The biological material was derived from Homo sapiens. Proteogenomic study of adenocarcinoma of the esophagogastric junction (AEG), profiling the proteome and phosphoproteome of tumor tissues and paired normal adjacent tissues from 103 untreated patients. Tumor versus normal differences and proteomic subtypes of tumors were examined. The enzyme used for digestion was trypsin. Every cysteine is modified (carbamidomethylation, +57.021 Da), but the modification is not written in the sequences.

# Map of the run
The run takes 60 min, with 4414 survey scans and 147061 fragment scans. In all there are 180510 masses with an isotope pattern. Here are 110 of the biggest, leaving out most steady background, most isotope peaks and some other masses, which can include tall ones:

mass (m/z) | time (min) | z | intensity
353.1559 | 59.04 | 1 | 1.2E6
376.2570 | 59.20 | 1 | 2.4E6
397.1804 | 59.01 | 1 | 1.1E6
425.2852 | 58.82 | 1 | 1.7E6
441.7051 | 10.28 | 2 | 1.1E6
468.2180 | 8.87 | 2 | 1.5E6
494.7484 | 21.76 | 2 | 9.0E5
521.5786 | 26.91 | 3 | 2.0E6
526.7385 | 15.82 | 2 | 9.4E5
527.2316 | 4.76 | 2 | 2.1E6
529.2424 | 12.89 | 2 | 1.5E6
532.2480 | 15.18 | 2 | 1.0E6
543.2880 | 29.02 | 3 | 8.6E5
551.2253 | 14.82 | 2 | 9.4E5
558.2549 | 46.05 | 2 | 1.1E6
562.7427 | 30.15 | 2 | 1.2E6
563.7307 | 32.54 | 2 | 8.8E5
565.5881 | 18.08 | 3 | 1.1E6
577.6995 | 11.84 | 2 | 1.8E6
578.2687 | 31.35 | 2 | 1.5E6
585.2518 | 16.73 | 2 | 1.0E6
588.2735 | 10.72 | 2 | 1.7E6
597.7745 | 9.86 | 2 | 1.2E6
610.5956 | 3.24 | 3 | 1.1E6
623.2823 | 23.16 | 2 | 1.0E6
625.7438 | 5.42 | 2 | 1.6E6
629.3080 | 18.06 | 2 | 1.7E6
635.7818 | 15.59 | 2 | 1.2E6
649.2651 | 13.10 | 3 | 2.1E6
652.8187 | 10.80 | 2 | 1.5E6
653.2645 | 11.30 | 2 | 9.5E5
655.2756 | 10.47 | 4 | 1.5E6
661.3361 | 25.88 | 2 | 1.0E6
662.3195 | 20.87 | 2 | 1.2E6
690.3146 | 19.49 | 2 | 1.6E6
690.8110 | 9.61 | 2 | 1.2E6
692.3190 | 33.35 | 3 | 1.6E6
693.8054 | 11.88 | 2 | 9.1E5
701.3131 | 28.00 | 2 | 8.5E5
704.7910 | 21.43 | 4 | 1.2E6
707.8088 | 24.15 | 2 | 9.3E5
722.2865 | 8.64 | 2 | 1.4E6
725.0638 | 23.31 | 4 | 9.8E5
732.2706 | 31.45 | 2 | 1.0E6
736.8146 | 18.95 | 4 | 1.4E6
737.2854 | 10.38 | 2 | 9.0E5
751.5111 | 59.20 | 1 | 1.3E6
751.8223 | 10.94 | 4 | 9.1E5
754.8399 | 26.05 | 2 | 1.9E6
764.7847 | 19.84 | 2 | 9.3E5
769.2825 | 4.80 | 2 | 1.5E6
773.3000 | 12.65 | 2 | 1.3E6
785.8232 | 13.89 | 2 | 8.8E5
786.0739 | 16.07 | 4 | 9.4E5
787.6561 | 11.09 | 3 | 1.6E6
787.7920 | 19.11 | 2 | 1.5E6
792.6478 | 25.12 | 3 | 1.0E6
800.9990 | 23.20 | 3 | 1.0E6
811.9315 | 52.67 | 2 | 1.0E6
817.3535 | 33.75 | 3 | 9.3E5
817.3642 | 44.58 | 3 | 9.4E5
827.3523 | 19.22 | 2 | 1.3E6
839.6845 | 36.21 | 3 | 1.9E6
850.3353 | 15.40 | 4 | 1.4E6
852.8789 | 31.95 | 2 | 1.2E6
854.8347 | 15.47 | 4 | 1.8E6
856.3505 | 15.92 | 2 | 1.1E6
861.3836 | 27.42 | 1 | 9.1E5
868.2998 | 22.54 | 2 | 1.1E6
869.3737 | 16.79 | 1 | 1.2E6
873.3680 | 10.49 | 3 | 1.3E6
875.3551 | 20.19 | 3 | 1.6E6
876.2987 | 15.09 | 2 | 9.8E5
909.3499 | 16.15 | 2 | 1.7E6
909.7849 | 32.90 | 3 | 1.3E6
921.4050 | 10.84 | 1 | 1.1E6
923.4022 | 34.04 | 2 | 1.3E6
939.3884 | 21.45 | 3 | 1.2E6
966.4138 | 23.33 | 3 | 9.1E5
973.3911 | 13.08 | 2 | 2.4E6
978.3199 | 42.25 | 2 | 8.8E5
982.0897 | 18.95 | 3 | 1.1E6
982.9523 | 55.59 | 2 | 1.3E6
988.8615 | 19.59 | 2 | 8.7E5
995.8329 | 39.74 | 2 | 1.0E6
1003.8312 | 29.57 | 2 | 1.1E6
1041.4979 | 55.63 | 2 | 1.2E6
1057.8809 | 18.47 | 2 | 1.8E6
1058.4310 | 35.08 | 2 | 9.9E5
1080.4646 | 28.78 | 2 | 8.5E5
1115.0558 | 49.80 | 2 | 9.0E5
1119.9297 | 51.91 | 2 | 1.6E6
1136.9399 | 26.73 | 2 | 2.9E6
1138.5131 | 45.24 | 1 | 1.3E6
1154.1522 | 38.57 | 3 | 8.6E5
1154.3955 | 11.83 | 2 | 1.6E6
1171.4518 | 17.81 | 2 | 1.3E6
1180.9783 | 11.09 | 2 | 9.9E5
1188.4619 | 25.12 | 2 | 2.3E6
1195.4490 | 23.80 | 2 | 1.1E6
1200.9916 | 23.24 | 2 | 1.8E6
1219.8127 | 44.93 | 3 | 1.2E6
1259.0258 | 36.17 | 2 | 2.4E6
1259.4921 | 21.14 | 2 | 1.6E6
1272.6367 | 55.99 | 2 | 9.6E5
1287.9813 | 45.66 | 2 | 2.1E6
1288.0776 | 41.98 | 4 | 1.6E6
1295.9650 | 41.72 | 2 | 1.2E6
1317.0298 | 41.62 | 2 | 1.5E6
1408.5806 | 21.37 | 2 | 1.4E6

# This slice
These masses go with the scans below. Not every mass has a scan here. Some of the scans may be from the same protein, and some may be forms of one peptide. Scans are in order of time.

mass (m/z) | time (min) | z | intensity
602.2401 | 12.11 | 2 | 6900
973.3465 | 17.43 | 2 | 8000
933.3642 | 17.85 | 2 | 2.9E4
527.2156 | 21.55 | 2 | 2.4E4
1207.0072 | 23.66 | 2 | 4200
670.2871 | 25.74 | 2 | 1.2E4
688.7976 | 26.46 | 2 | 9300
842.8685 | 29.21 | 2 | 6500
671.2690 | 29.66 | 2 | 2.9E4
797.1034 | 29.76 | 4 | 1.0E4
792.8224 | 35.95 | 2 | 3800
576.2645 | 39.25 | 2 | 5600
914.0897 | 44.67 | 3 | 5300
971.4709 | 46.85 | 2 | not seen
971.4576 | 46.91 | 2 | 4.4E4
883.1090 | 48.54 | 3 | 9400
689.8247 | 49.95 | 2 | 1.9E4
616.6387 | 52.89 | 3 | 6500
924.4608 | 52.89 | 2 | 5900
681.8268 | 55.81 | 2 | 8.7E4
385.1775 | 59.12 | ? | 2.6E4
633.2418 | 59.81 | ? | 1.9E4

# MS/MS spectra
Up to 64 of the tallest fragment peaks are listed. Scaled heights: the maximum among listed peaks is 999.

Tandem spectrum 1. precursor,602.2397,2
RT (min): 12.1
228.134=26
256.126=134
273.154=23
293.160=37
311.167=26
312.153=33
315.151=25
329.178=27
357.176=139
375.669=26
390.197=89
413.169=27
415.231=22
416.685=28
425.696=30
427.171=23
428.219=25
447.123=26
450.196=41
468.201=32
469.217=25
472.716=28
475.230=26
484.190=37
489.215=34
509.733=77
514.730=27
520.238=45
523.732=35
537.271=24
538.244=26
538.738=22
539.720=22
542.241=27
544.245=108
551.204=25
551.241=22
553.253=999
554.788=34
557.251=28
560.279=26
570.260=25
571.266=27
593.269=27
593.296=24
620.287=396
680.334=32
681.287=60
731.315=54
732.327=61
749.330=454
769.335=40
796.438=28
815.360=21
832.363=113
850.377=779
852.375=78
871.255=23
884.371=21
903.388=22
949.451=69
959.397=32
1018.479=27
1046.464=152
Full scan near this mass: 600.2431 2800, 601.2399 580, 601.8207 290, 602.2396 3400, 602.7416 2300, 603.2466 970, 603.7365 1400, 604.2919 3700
Assignment: SS(ph)VTETEADGK - likely / S(ph)SVTETEADGK - unlikely
Too few site-determining ions to place the modification firmly.
Source protein: Cannabinoid receptor 2 (CNR2, P34972)
Peak labels under the best match:
390.197  y4
620.287  y6
749.330  y7
850.377  y8
425.696  y8(2+)
949.451  y9
475.230  y9(2+)
731.315  y7-18
832.363  y8-18
416.685  y8-18(2+)
1018.479  y10-98
509.733  y10-98(2+)
256.126  b3-98
357.176  b4-98
959.397  b10-98
553.253  precursor-98(2+)

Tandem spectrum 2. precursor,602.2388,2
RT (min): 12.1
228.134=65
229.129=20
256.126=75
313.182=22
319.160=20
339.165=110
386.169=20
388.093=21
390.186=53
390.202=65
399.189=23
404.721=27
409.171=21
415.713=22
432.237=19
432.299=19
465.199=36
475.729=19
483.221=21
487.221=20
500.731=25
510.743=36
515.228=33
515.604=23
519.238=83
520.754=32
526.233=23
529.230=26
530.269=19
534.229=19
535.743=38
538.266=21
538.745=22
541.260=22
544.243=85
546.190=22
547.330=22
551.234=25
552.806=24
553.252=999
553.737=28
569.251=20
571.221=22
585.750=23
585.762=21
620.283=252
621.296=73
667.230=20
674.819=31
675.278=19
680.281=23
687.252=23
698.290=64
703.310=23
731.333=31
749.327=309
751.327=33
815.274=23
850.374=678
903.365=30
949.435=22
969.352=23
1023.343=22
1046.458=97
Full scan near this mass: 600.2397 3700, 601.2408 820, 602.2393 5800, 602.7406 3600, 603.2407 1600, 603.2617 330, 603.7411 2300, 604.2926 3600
Assignment: S(ph)SVTETEADGK - likely / SS(ph)VTETEADGK - unlikely
Too few site-determining ions to place the modification firmly.
Source protein: Cannabinoid receptor 2 (CNR2, P34972)
Peak labels under the best match:
319.160  y3
390.202  y4
519.238  y5
620.283  y6
749.327  y7
850.374  y8
949.435  y9
256.126  b3-98
667.230  b6-18
553.252  precursor-98(2+)

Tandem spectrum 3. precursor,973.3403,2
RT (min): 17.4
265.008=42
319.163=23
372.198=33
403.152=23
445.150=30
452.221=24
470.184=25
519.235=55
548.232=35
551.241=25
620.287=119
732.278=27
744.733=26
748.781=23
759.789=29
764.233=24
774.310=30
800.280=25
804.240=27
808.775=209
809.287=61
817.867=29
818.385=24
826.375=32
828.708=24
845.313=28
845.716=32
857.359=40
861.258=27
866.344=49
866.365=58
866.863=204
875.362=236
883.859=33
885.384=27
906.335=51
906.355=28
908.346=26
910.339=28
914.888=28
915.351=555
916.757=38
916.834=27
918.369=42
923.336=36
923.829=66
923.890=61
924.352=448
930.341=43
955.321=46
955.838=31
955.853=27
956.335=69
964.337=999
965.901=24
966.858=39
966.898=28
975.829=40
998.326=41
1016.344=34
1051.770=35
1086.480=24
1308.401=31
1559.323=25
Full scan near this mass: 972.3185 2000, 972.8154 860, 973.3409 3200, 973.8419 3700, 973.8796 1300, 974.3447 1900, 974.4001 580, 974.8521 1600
Assignment: EEAPRS(ph)S(ph)VT(ph)ETEADGK - possible
Source protein: Cannabinoid receptor 2 (CNR2, P34972), if the peptide is right
Peak labels:
319.163  y3
519.235  y5
620.287  y6
930.341  y8
808.775  y13(2+)
1016.344  b8
759.789  y13-98(2+)
800.280  y13-17(2+)
732.278  b6-18
918.369  b8-98
998.326  b8-18
1308.401  b10-18
924.352  precursor-98(2+)
964.337  precursor-18(2+)

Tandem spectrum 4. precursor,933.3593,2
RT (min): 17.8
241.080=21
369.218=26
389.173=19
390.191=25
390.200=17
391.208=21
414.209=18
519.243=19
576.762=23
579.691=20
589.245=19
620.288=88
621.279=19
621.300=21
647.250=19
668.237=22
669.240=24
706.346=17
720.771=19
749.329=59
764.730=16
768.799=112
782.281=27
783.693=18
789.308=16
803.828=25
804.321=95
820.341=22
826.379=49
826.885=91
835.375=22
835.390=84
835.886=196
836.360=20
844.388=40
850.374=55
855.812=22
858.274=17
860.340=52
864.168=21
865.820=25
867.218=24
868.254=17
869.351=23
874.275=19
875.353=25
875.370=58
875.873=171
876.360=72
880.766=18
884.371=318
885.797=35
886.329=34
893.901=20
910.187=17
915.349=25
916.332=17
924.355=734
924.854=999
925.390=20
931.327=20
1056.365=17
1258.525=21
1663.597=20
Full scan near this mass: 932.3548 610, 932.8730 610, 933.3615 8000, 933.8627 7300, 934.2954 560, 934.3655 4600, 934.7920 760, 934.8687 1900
Assignment: EEAPRS(ph)S(ph)VTETEADGK - probable
Source protein: Cannabinoid receptor 2 (CNR2, P34972)
Peak labels:
390.200  y4
519.243  y5
620.288  y6
749.329  y7
850.374  y8
768.799  y13(2+)
804.321  y14(2+)
860.340  y15-17(2+)
241.080  b2-18
884.371  precursor-98(2+)
924.355  precursor-18(2+)
924.854  precursor-17(2+)

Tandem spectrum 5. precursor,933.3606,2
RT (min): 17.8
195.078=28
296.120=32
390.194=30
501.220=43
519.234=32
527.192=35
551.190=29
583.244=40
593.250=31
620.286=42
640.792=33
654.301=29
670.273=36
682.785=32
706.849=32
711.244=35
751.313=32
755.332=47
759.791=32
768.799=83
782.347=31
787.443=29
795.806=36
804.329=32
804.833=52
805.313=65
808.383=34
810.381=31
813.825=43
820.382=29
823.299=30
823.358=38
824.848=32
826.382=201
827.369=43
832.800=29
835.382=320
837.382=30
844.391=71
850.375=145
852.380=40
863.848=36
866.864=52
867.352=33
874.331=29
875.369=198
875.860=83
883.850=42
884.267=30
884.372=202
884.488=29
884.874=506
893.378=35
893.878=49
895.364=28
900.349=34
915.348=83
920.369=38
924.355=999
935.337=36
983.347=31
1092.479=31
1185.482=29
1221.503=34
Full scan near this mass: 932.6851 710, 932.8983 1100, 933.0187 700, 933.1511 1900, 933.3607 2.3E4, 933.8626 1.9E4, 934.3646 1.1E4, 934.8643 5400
Same precursor as scan 4 and at about the same time. Recurring here: scan 4's y4, y5, y6, y8, y13(2+) and y14(2+).
Assignment: EEAPRS(ph)S(ph)VTETEADGK - probable
Source protein: Cannabinoid receptor 2 (CNR2, P34972)
Peak labels:
390.194  y4
519.234  y5
620.286  y6
850.375  y8
768.799  y13(2+)
804.329  y14(2+)
1185.482  y11-98
759.791  y13-18(2+)
755.332  y14-98(2+)
795.806  y14-17(2+)
823.299  b14-17(2+)
884.372  precursor-98(2+)
924.355  precursor-18(2+)
804.833  y14(2+) 13C

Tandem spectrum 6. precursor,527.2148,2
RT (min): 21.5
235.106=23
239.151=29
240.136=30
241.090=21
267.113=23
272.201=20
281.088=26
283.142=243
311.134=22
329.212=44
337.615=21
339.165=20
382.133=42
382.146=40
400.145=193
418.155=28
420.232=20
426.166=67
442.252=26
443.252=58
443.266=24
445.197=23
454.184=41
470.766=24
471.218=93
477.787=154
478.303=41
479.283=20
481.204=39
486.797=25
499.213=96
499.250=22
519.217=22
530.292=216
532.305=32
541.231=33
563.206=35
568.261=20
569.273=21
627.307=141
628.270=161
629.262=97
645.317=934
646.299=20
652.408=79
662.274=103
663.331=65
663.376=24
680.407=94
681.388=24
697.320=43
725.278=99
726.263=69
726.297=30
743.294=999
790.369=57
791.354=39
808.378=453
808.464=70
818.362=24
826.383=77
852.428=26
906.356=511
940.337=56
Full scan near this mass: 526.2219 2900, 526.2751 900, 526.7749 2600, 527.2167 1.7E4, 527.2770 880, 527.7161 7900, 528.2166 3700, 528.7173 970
Assignment: FYDSNT(ph)VK - probable
Source protein: Serine/threonine-protein kinase PAK 2 (PAK2, Q13177)
Peak labels:
541.231  y4
628.270  y5
743.294  y6
906.356  y7
311.134  b2
426.166  b3
329.212  y3-98
443.266  y4-98
530.292  y5-98
645.317  y6-98
725.278  y6-18
726.263  y6-17
808.378  y7-98
283.142  a2
281.088  internal T(ph)V

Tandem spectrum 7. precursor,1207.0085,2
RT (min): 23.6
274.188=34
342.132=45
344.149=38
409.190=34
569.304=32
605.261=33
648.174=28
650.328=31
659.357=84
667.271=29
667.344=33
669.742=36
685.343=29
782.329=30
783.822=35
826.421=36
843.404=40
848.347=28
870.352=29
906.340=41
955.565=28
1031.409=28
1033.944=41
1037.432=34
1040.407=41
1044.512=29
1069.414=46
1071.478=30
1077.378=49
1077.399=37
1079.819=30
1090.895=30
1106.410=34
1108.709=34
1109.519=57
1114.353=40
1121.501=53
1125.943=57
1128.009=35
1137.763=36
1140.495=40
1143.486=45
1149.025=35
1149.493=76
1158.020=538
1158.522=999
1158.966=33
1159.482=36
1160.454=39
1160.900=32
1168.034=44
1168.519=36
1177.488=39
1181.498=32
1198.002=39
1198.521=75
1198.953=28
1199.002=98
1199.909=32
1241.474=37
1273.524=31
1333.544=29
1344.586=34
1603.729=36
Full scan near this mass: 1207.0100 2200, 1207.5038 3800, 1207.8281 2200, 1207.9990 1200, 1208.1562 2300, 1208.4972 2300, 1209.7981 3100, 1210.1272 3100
Assignment: TLRES(ph)DSAEGDEAESPEQQVR - possible / T(ph)LRESDSAEGDEAESPEQQVR - unlikely / TLRESDS(ph)AEGDEAESPEQQVR - unlikely
Too few site-determining ions to place the modification firmly.
Source protein: DENN domain-containing protein 1A (DENND1A, Q8TEH3)
Peak labels under the best match:
274.188  y2
659.357  y5
1344.586  y12
667.271  b5
1069.414  b9
1241.474  b11
826.421  y7-17
569.304  b5-98
1143.486  b11-98
1158.020  precursor-98(2+)
1198.002  precursor-18(2+)
1198.521  precursor-17(2+)
1158.522  precursor-98(2+) 13C

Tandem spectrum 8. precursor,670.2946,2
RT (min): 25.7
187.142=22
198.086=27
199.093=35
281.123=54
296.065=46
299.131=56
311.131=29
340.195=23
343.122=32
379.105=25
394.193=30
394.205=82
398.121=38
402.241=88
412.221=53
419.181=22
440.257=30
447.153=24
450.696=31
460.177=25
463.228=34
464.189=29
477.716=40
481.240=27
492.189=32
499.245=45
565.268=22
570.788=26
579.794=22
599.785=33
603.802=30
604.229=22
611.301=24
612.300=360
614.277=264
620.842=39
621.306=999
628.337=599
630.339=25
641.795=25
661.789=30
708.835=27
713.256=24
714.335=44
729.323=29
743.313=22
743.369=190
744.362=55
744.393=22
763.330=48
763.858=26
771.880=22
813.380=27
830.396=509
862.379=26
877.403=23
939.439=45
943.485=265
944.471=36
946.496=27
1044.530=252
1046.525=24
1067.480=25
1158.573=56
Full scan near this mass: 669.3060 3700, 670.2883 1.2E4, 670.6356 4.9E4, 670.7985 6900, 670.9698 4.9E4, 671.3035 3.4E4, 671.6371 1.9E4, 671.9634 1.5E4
Assignment: T(ph)GGTLSDPEVQR - confident
Source protein: DENN domain-containing protein 1A (DENND1A, Q8TEH3)
Peak labels:
402.241  y3
628.337  y5
743.369  y6
830.396  y7
943.485  y8
1044.530  y9
1158.573  y11
579.794  y11(2+)
296.065  b3
813.380  y7-17
570.788  y11-18(2+)
198.086  b3-98
299.131  b4-98
379.105  b4-18
412.221  b5-98
492.189  b5-18
499.245  b6-98
614.277  b7-98
939.439  b10-98
621.306  precursor-98(2+)
661.789  precursor-17(2+)

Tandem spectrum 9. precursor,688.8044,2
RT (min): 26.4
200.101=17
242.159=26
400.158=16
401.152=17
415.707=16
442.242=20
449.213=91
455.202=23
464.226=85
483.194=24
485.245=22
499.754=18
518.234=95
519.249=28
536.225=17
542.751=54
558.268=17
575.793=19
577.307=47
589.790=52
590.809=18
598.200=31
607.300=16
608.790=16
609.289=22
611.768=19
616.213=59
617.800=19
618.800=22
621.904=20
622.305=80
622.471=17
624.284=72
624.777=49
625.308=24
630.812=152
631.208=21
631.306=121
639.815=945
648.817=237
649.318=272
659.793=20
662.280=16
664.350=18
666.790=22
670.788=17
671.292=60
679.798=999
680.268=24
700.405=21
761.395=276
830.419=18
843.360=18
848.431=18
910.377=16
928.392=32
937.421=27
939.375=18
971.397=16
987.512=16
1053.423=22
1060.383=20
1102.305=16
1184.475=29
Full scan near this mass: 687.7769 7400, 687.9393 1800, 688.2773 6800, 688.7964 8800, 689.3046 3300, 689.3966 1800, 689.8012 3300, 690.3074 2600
Assignment: EYRS(ph)PSLGTMR - confident
Source protein: Fructosamine-3-kinase (FN3K, Q9H479)
Peak labels:
464.226  y4
577.307  y5
664.350  y6
761.395  y7
928.392  y8
542.751  y9(2+)
624.284  y10(2+)
449.213  b3
616.213  b4
536.225  b9(2+)
830.419  y8-98
910.377  y8-18
415.707  y8-98(2+)
518.234  b4-98
598.200  b4-18
1053.423  b9-18
1184.475  b10-18
639.815  precursor-98(2+)
679.798  precursor-18(2+)

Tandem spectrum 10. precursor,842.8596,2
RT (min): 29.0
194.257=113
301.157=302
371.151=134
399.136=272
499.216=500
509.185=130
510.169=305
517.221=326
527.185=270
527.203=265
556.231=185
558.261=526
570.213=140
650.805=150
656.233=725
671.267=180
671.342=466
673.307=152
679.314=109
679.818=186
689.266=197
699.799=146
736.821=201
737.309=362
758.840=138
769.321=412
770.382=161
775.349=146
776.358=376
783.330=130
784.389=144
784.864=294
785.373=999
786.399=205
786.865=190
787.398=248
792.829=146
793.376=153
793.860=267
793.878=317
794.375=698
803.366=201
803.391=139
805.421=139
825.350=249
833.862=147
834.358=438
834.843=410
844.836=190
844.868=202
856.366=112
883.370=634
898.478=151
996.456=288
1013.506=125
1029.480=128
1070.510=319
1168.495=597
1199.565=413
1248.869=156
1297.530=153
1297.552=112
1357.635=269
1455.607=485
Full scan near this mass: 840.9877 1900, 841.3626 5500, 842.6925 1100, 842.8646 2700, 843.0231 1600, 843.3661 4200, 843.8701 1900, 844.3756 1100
Assignment: TQGTEGDLNLEQGS(ph)R - confident
Source protein: Paralemmin-3 (PALM3, A6NDB9)
Peak labels:
399.136  y3
527.203  y4
656.233  y5
769.321  y6
883.370  y7
996.456  y8
1168.495  y10
1297.552  y11
699.799  y12(2+)
1455.607  y13
517.221  b5
689.266  b7
1029.480  b10
301.157  y3-98
509.185  y4-18
510.169  y4-17
558.261  y5-98
671.342  y6-98
898.478  y8-98
1013.506  y9-98
1070.510  y10-98
1199.565  y11-98
650.805  y12-98(2+)
1357.635  y13-98
679.314  y13-98(2+)
783.330  y14-18(2+)
371.151  b4-17
499.216  b5-18
556.231  b6-18
671.267  b7-18
793.878  precursor-98(2+)
833.862  precursor-18(2+)
834.358  precursor-17(2+)

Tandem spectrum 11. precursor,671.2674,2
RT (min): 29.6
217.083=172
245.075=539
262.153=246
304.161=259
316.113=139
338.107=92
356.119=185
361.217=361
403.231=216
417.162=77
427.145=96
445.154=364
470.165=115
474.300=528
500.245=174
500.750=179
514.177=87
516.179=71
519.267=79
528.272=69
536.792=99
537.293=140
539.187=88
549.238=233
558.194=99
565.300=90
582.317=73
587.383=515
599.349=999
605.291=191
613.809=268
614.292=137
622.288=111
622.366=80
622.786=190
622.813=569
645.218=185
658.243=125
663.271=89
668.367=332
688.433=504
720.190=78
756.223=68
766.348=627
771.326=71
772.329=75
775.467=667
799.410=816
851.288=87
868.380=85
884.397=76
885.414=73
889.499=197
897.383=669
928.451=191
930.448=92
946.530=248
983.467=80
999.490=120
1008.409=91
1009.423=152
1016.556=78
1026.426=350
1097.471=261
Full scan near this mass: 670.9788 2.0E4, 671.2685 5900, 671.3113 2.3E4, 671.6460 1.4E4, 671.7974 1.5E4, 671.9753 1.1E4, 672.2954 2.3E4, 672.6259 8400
Assignment: DEAEMS(ph)PVVER - confident
Source protein: Paralemmin-3 (PALM3, A6NDB9)
Peak labels:
304.161  y2
403.231  y3
599.349  y5
766.348  y6
897.383  y7
1026.426  y8
1097.471  y9
549.238  y9(2+)
245.075  b2
316.113  b3
445.154  b4
582.317  y5-17
668.367  y6-98
799.410  y7-98
928.451  y8-98
1008.409  y8-18
1009.423  y8-17
999.490  y9-98
500.245  y9-98(2+)
427.145  b4-18
558.194  b5-18
645.218  b6-98
217.083  a2
417.162  a4
622.288  precursor-98(2+)
500.750  y9-98(2+) 13C

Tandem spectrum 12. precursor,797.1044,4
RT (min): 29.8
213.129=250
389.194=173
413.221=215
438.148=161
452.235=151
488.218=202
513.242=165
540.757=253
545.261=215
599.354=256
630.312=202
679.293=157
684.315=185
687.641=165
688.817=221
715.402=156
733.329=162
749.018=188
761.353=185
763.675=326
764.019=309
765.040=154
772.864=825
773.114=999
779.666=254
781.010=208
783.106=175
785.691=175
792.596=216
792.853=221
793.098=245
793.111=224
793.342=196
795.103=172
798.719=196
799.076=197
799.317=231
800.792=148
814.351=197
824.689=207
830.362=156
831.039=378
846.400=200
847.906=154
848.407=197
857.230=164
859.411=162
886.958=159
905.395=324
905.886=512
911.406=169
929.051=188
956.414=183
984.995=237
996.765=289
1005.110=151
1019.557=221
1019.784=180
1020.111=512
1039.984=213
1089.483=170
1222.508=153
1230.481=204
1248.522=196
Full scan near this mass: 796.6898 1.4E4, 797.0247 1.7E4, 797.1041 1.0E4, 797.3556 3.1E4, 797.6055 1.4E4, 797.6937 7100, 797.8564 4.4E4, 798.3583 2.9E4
Assignment: KAEESMGIGSEEKPGTGRDEAEMS(ph)PVVER - probable
Source protein: Paralemmin-3 (PALM3, A6NDB9)
Peak labels:
599.354  y5
905.395  y16(2+)
1019.784  y28(3+)
545.261  b5
733.329  b7
846.400  b8
1248.522  b12
688.817  b13(2+)
763.675  b22(3+)
984.995  y18-98(2+)
1089.483  y19-18(2+)
792.596  precursor-18(4+)
792.853  precursor-17(4+)
793.098  precursor-17(4+) 13C
793.111  precursor-17(4+) 13C
793.342  precursor-17(4+) 13C2
1020.111  y28(3+) 13C

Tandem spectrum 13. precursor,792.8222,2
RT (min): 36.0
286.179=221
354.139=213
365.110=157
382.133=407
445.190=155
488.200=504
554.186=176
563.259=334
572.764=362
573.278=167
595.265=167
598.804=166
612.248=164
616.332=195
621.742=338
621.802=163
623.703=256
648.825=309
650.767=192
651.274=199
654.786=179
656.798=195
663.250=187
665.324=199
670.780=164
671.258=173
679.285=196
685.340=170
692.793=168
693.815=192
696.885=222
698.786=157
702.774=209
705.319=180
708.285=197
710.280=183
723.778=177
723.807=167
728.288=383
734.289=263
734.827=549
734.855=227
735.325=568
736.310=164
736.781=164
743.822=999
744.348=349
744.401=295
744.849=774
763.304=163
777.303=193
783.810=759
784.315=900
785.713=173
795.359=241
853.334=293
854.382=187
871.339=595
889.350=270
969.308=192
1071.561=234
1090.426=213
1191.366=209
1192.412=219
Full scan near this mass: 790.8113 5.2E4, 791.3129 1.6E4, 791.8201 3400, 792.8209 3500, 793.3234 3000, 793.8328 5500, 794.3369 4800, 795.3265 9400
Assignment: EDHLCFS(ph)PGSEVK - probable
Source protein: Galectin-2 (LGALS2, P05162)
Peak labels:
616.332  y6
1090.426  y9
670.780  y11(2+)
728.288  y12(2+)
382.133  b3
969.308  b7
685.340  y7-98
621.802  y11-98(2+)
871.339  b7-98
1192.412  b10-18
354.139  a3
743.822  precursor-98(2+)
783.810  precursor-18(2+)
784.315  precursor-17(2+)

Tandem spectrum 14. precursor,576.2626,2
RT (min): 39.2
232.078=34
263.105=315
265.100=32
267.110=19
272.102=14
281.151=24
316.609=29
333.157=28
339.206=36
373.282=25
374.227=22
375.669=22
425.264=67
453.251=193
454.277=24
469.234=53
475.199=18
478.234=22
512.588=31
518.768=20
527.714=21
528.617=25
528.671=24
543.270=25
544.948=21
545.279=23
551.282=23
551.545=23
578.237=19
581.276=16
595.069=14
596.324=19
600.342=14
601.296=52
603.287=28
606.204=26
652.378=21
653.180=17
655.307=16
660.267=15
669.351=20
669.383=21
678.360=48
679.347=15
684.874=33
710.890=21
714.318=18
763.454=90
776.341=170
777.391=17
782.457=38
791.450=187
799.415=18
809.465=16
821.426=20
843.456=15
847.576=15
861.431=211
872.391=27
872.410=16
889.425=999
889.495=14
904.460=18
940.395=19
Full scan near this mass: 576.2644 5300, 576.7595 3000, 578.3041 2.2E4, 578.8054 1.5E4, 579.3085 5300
Assignment: unidentified

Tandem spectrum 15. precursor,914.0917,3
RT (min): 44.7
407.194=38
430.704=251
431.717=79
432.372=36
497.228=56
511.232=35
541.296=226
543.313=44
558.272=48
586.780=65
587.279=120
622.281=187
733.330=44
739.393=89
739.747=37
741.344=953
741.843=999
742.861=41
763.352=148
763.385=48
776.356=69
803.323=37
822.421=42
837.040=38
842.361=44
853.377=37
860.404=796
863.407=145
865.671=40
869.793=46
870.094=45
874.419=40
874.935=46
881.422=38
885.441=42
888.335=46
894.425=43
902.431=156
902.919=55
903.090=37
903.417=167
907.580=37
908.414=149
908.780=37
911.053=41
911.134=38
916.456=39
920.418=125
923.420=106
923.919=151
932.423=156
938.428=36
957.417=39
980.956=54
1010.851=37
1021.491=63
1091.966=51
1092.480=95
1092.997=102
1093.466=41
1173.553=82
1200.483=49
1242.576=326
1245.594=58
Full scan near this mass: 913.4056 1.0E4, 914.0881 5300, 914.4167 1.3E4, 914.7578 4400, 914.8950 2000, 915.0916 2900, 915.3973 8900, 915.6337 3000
Assignment: not identified

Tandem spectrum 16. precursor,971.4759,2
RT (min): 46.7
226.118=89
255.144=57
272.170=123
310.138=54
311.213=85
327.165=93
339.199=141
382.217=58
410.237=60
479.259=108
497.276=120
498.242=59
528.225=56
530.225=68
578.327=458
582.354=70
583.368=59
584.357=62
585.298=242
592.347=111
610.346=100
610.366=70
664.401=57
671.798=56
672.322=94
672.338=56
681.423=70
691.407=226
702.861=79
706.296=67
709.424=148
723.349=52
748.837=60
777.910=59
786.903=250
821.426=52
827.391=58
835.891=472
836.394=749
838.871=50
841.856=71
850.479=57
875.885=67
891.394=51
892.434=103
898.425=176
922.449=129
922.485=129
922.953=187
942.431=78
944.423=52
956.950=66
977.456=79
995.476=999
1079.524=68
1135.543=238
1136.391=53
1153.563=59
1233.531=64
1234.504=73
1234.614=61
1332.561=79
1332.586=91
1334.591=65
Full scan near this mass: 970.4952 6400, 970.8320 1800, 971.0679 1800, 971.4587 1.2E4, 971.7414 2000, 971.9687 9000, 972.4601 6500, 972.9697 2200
Assignment: ASLPAGLVGT(ph)PPESPSEPR - confident
Source protein: Paralemmin-3 (PALM3, A6NDB9)
Peak labels:
272.170  y2
585.298  y5
672.338  y6
898.425  y8
995.476  y9
498.242  y9(2+)
1233.531  y11
1332.586  y12
723.349  y13(2+)
835.891  y16(2+)
892.434  y17(2+)
497.276  b6
610.346  b7
709.424  b8
255.144  y2-17
977.456  y9-18
1135.543  y11-98
1234.614  y12-98
702.861  y14-98(2+)
786.903  y16-98(2+)
827.391  y16-17(2+)
479.259  b6-18
592.347  b7-18
691.407  b8-18
681.423  a8
922.485  precursor-98(2+)
226.118  internal PAG
836.394  y16(2+) 13C

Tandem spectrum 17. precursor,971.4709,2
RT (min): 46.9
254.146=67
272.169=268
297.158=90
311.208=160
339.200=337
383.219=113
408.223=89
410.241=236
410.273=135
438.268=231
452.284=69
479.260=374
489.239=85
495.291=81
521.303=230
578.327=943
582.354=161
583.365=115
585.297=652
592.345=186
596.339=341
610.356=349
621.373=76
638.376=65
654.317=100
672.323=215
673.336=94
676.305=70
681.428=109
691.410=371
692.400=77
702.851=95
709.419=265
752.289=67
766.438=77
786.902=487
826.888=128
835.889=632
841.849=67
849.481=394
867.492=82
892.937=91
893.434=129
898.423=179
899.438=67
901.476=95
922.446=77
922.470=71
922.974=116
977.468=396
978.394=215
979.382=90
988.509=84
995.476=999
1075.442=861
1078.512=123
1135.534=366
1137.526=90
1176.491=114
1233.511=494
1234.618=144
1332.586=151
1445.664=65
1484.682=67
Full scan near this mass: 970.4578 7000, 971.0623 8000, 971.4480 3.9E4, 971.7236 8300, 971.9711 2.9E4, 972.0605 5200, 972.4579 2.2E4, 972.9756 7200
The same precursor as scan 16 and at about the same time. A modification may sit on another residue here, which would move the fragments between the two sites. Recurring here: that scan's b7, b8, y2, y5, y11, y12 and y16(2+).
Assignment: ASLPAGLVGTPPES(ph)PSEPR - confident
Source protein: Paralemmin-3 (PALM3, A6NDB9)
Peak labels:
272.169  y2
585.297  y5
752.289  y6
978.394  y8
1075.442  y9
1176.491  y10
1233.511  y11
1332.586  y12
1445.664  y13
835.889  y16(2+)
610.356  b7
709.419  b8
766.438  b9
867.492  b10
654.317  y6-98
977.468  y9-98
489.239  y9-98(2+)
1078.512  y10-98
1135.534  y11-98
1234.618  y12-98
1484.682  y14-18
702.851  y14-98(2+)
786.902  y16-98(2+)
826.888  y16-18(2+)
254.146  b3-18
479.260  b6-18
592.345  b7-18
691.410  b8-18
849.481  b10-18
681.428  a8
922.470  precursor-98(2+)
339.200  internal LPAG
438.268  internal PAGLV
495.291  internal PAGLVG
922.974  precursor-98(2+) 13C

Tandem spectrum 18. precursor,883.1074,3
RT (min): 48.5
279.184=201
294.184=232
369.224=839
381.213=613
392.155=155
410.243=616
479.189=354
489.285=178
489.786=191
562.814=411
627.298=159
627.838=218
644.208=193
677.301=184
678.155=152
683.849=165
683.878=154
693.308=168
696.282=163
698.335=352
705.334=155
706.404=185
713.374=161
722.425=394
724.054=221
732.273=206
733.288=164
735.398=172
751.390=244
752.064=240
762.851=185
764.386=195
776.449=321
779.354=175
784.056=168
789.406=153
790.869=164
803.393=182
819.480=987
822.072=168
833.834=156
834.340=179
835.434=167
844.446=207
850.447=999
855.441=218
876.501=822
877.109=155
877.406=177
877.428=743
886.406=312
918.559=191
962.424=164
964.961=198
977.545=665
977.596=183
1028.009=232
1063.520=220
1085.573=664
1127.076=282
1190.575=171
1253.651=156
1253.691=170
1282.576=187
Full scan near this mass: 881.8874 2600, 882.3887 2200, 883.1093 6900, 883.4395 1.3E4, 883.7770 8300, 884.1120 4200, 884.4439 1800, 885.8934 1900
Assignment: S(ph)PLTPEKEVGYLEFTGPPQKPPR - probable / SPLT(ph)PEKEVGYLEFTGPPQKPPR - unlikely
Too few site-determining ions to place the modification firmly.
Source protein: Protein-tyrosine kinase 2-beta (PTK2B, Q14289)
Peak labels under the best match:
369.224  y3
722.425  y6
819.480  y7
410.243  y7(2+)
876.501  y8
977.545  y9
489.285  y9(2+)
562.814  y10(2+)
1253.651  y11
683.878  y12(2+)
479.189  b4
962.424  b8
886.406  b15(2+)
1127.076  y20-17(2+)
381.213  b4-98
735.398  b7-98
713.374  b13-98(2+)
877.406  b15-18(2+)
850.447  precursor-98(3+)
877.109  precursor-18(3+)
877.428  precursor-17(3+)
489.786  y9(2+) 13C

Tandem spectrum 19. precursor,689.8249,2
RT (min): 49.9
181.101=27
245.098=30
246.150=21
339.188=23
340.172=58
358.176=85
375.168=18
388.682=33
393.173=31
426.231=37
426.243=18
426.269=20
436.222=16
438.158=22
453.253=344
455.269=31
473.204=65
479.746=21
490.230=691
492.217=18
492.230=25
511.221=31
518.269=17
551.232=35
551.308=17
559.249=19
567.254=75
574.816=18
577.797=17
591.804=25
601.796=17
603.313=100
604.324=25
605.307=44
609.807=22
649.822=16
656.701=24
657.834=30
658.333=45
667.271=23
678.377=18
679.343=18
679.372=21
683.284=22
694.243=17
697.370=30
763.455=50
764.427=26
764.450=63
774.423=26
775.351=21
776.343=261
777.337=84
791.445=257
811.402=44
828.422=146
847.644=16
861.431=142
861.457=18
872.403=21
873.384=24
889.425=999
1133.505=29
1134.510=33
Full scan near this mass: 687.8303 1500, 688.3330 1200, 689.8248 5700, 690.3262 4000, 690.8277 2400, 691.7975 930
Assignment: RNS(ph)LPQIPM(ox)LN - confident
Source protein: Protein-tyrosine kinase 2-beta (PTK2B, Q14289)
Peak labels:
393.173  y3
490.230  y4
603.313  y5
828.422  y7
551.232  b4
776.343  b6
388.682  b6(2+)
889.425  b7
1133.505  b9
567.254  b9(2+)
375.168  y3-18
426.231  y4-64
473.204  y4-17
764.427  y7-64
811.402  y7-17
340.172  b3-98
453.253  b4-98
678.377  b6-98
791.445  b7-98
872.403  b7-17
518.269  b9-98(2+)
574.816  b10-98(2+)
861.431  a7
358.176  internal IPM(ox)
1134.510  b9 13C

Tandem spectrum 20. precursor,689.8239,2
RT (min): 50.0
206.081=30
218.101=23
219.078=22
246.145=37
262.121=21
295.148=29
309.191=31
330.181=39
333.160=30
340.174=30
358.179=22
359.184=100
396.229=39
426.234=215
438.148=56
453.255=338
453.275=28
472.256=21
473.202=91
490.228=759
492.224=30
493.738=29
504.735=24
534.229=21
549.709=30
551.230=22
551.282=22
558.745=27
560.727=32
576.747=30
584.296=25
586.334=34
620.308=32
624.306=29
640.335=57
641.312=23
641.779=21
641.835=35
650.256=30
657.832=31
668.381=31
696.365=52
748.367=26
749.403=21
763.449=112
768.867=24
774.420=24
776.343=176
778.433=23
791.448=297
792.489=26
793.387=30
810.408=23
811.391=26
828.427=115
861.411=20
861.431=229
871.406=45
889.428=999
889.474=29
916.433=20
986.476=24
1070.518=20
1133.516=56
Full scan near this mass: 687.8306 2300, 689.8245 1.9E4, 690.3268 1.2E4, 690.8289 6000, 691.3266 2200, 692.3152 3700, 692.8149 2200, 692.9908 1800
The same precursor as scan 19 and at about the same time. Shared peaks include scan 19's b4, b6, b7, b9, y4 and y7.
Assignment: RNS(ph)LPQIPM(ox)LN - confident
Source protein: Protein-tyrosine kinase 2-beta (PTK2B, Q14289)
Peak labels:
246.145  y2
490.228  y4
828.427  y7
438.148  b3
551.230  b4
776.343  b6
889.428  b7
986.476  b8
493.738  b8(2+)
1133.516  b9
426.234  y4-64
473.202  y4-17
811.391  y7-17
340.174  b3-98
453.255  b4-98
791.448  b7-98
871.406  b7-18
396.229  b7-98(2+)
558.745  b9-17(2+)
861.431  a7
657.832  precursor-64(2+)
358.179  internal IPM(ox)

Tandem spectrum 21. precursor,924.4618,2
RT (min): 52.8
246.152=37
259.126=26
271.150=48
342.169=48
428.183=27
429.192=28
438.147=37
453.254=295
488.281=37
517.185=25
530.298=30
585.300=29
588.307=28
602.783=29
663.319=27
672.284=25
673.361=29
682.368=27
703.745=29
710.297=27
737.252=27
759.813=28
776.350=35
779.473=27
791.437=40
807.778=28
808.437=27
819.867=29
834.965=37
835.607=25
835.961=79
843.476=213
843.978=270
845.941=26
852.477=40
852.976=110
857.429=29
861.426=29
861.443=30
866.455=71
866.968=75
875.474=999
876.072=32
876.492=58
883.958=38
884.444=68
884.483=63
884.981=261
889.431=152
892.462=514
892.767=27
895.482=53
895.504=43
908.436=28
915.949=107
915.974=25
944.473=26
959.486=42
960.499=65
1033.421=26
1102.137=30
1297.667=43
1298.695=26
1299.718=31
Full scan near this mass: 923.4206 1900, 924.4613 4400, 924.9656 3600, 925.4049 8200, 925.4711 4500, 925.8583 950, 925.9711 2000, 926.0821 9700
Compared with scan 19, the neutral mass is about 469.27 Da heavier. Shared peaks include that scan's b6 and b7. Shifted by that mass: that scan's y4 to 959.486 (y8 here).
Assignment: RNS(ph)LPQIPM(ox)LNLEAR - confident
Source protein: Protein-tyrosine kinase 2-beta (PTK2B, Q14289)
Peak labels:
246.152  y2
488.281  y4
959.486  y8
271.150  b2
438.147  b3
776.350  b6
889.431  b7
585.300  y5-17
453.254  b4-98
791.437  b7-98
861.426  a7
875.474  precursor-98(2+)
892.462  precursor-64(2+)
915.949  precursor-17(2+)

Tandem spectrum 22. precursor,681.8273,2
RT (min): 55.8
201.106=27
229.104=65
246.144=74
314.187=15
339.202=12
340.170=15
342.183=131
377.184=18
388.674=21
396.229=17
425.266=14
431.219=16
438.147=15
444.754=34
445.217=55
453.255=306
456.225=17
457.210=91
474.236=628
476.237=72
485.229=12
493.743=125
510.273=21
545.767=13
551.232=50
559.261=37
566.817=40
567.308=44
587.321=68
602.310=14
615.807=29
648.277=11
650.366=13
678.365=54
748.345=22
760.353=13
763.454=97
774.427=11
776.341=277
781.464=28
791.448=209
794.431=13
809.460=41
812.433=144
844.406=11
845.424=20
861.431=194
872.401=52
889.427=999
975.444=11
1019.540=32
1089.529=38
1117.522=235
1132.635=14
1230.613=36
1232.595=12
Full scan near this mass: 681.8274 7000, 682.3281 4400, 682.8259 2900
Relative to scan 20, this peptide measures about 15.99 Da lighter. The peaks in common include scan 20's b3, b4, b6, b7, b8(2+) and y2. Shifted by that mass: scan 20's b9 to 1117.522, y4 to 474.236, y7 to 812.433.
Assignment: RNS(ph)LPQIPMLN - confident
Source protein: Protein-tyrosine kinase 2-beta (PTK2B, Q14289)
Peak labels:
246.144  y2
377.184  y3
474.236  y4
587.321  y5
812.433  y7
438.147  b3
551.232  b4
648.277  b5
776.341  b6
388.674  b6(2+)
889.427  b7
445.217  b7(2+)
493.743  b8(2+)
1117.522  b9
559.261  b9(2+)
1230.613  b10
615.807  b10(2+)
456.225  y4-18
457.210  y4-17
340.170  b3-98
453.255  b4-98
678.365  b6-98
791.448  b7-98
872.401  b7-17
396.229  b7-98(2+)
444.754  b8-98(2+)
485.229  b8-17(2+)
1019.540  b9-98
510.273  b9-98(2+)
1132.635  b10-98
566.817  b10-98(2+)
748.345  a6
861.431  a7
1089.529  a9
339.202  internal LPQ
342.183  internal IPM

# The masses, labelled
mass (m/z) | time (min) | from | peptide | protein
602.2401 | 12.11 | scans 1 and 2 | S(ph)SVTETEADGK (site uncertain) | CNR2
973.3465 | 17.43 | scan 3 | EEAPRS(ph)S(ph)VT(ph)ETEADGK (uncertain) | CNR2, if the peptide is right
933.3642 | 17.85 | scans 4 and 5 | EEAPRS(ph)S(ph)VTETEADGK | CNR2
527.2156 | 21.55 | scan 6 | FYDSNT(ph)VK | PAK2
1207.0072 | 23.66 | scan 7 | TLRES(ph)DSAEGDEAESPEQQVR (site uncertain) | DENND1A
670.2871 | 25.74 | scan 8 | T(ph)GGTLSDPEVQR | DENND1A
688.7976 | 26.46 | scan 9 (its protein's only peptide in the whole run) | EYRS(ph)PSLGTMR | FN3K (rests on one peptide)
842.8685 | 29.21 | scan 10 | TQGTEGDLNLEQGS(ph)R | PALM3
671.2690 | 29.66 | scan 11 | DEAEMS(ph)PVVER | PALM3
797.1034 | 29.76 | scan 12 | KAEESMGIGSEEKPGTGRDEAEMS(ph)PVVER | PALM3
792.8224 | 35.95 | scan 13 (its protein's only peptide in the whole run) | EDHLCFS(ph)PGSEVK | LGALS2 (rests on one peptide)
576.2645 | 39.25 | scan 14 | unknown | -
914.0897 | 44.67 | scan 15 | unknown | -
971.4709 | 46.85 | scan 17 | ASLPAGLVGTPPES(ph)PSEPR | PALM3
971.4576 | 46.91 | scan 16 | ASLPAGLVGT(ph)PPESPSEPR | PALM3
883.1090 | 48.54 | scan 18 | S(ph)PLTPEKEVGYLEFTGPPQKPPR (site uncertain) | PTK2B
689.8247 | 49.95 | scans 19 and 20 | RNS(ph)LPQIPM(ox)LN | PTK2B
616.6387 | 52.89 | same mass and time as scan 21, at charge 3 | RNS(ph)LPQIPM(ox)LNLEAR | PTK2B
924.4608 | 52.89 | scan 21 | RNS(ph)LPQIPM(ox)LNLEAR | PTK2B
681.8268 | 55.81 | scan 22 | RNS(ph)LPQIPMLN | PTK2B
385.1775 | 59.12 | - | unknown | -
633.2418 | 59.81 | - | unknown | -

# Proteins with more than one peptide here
- Scans 1, 2, 4 and 5: 2 peptides of Cannabinoid receptor 2 (CNR2, P34972). These scans cover residues 330-345 of its 360 residues. Scan 3 may belong here too.
- Scans 7 and 8: 2 peptides of DENN domain-containing protein 1A (DENND1A, Q8TEH3). These scans cover residues 24-35 and 532-552 of its 1009 residues.
- Scans 10, 11, 12, 16 and 17: 4 peptides of Paralemmin-3 (PALM3, A6NDB9). These scans cover residues 142-160, 397-425 and 531-545 of its 673 residues.
- Scans 18, 19, 20, 21 and 22: 3 peptides of Protein-tyrosine kinase 2-beta (PTK2B, Q14289). These scans cover residues 373-387 and 839-861 of its 1009 residues.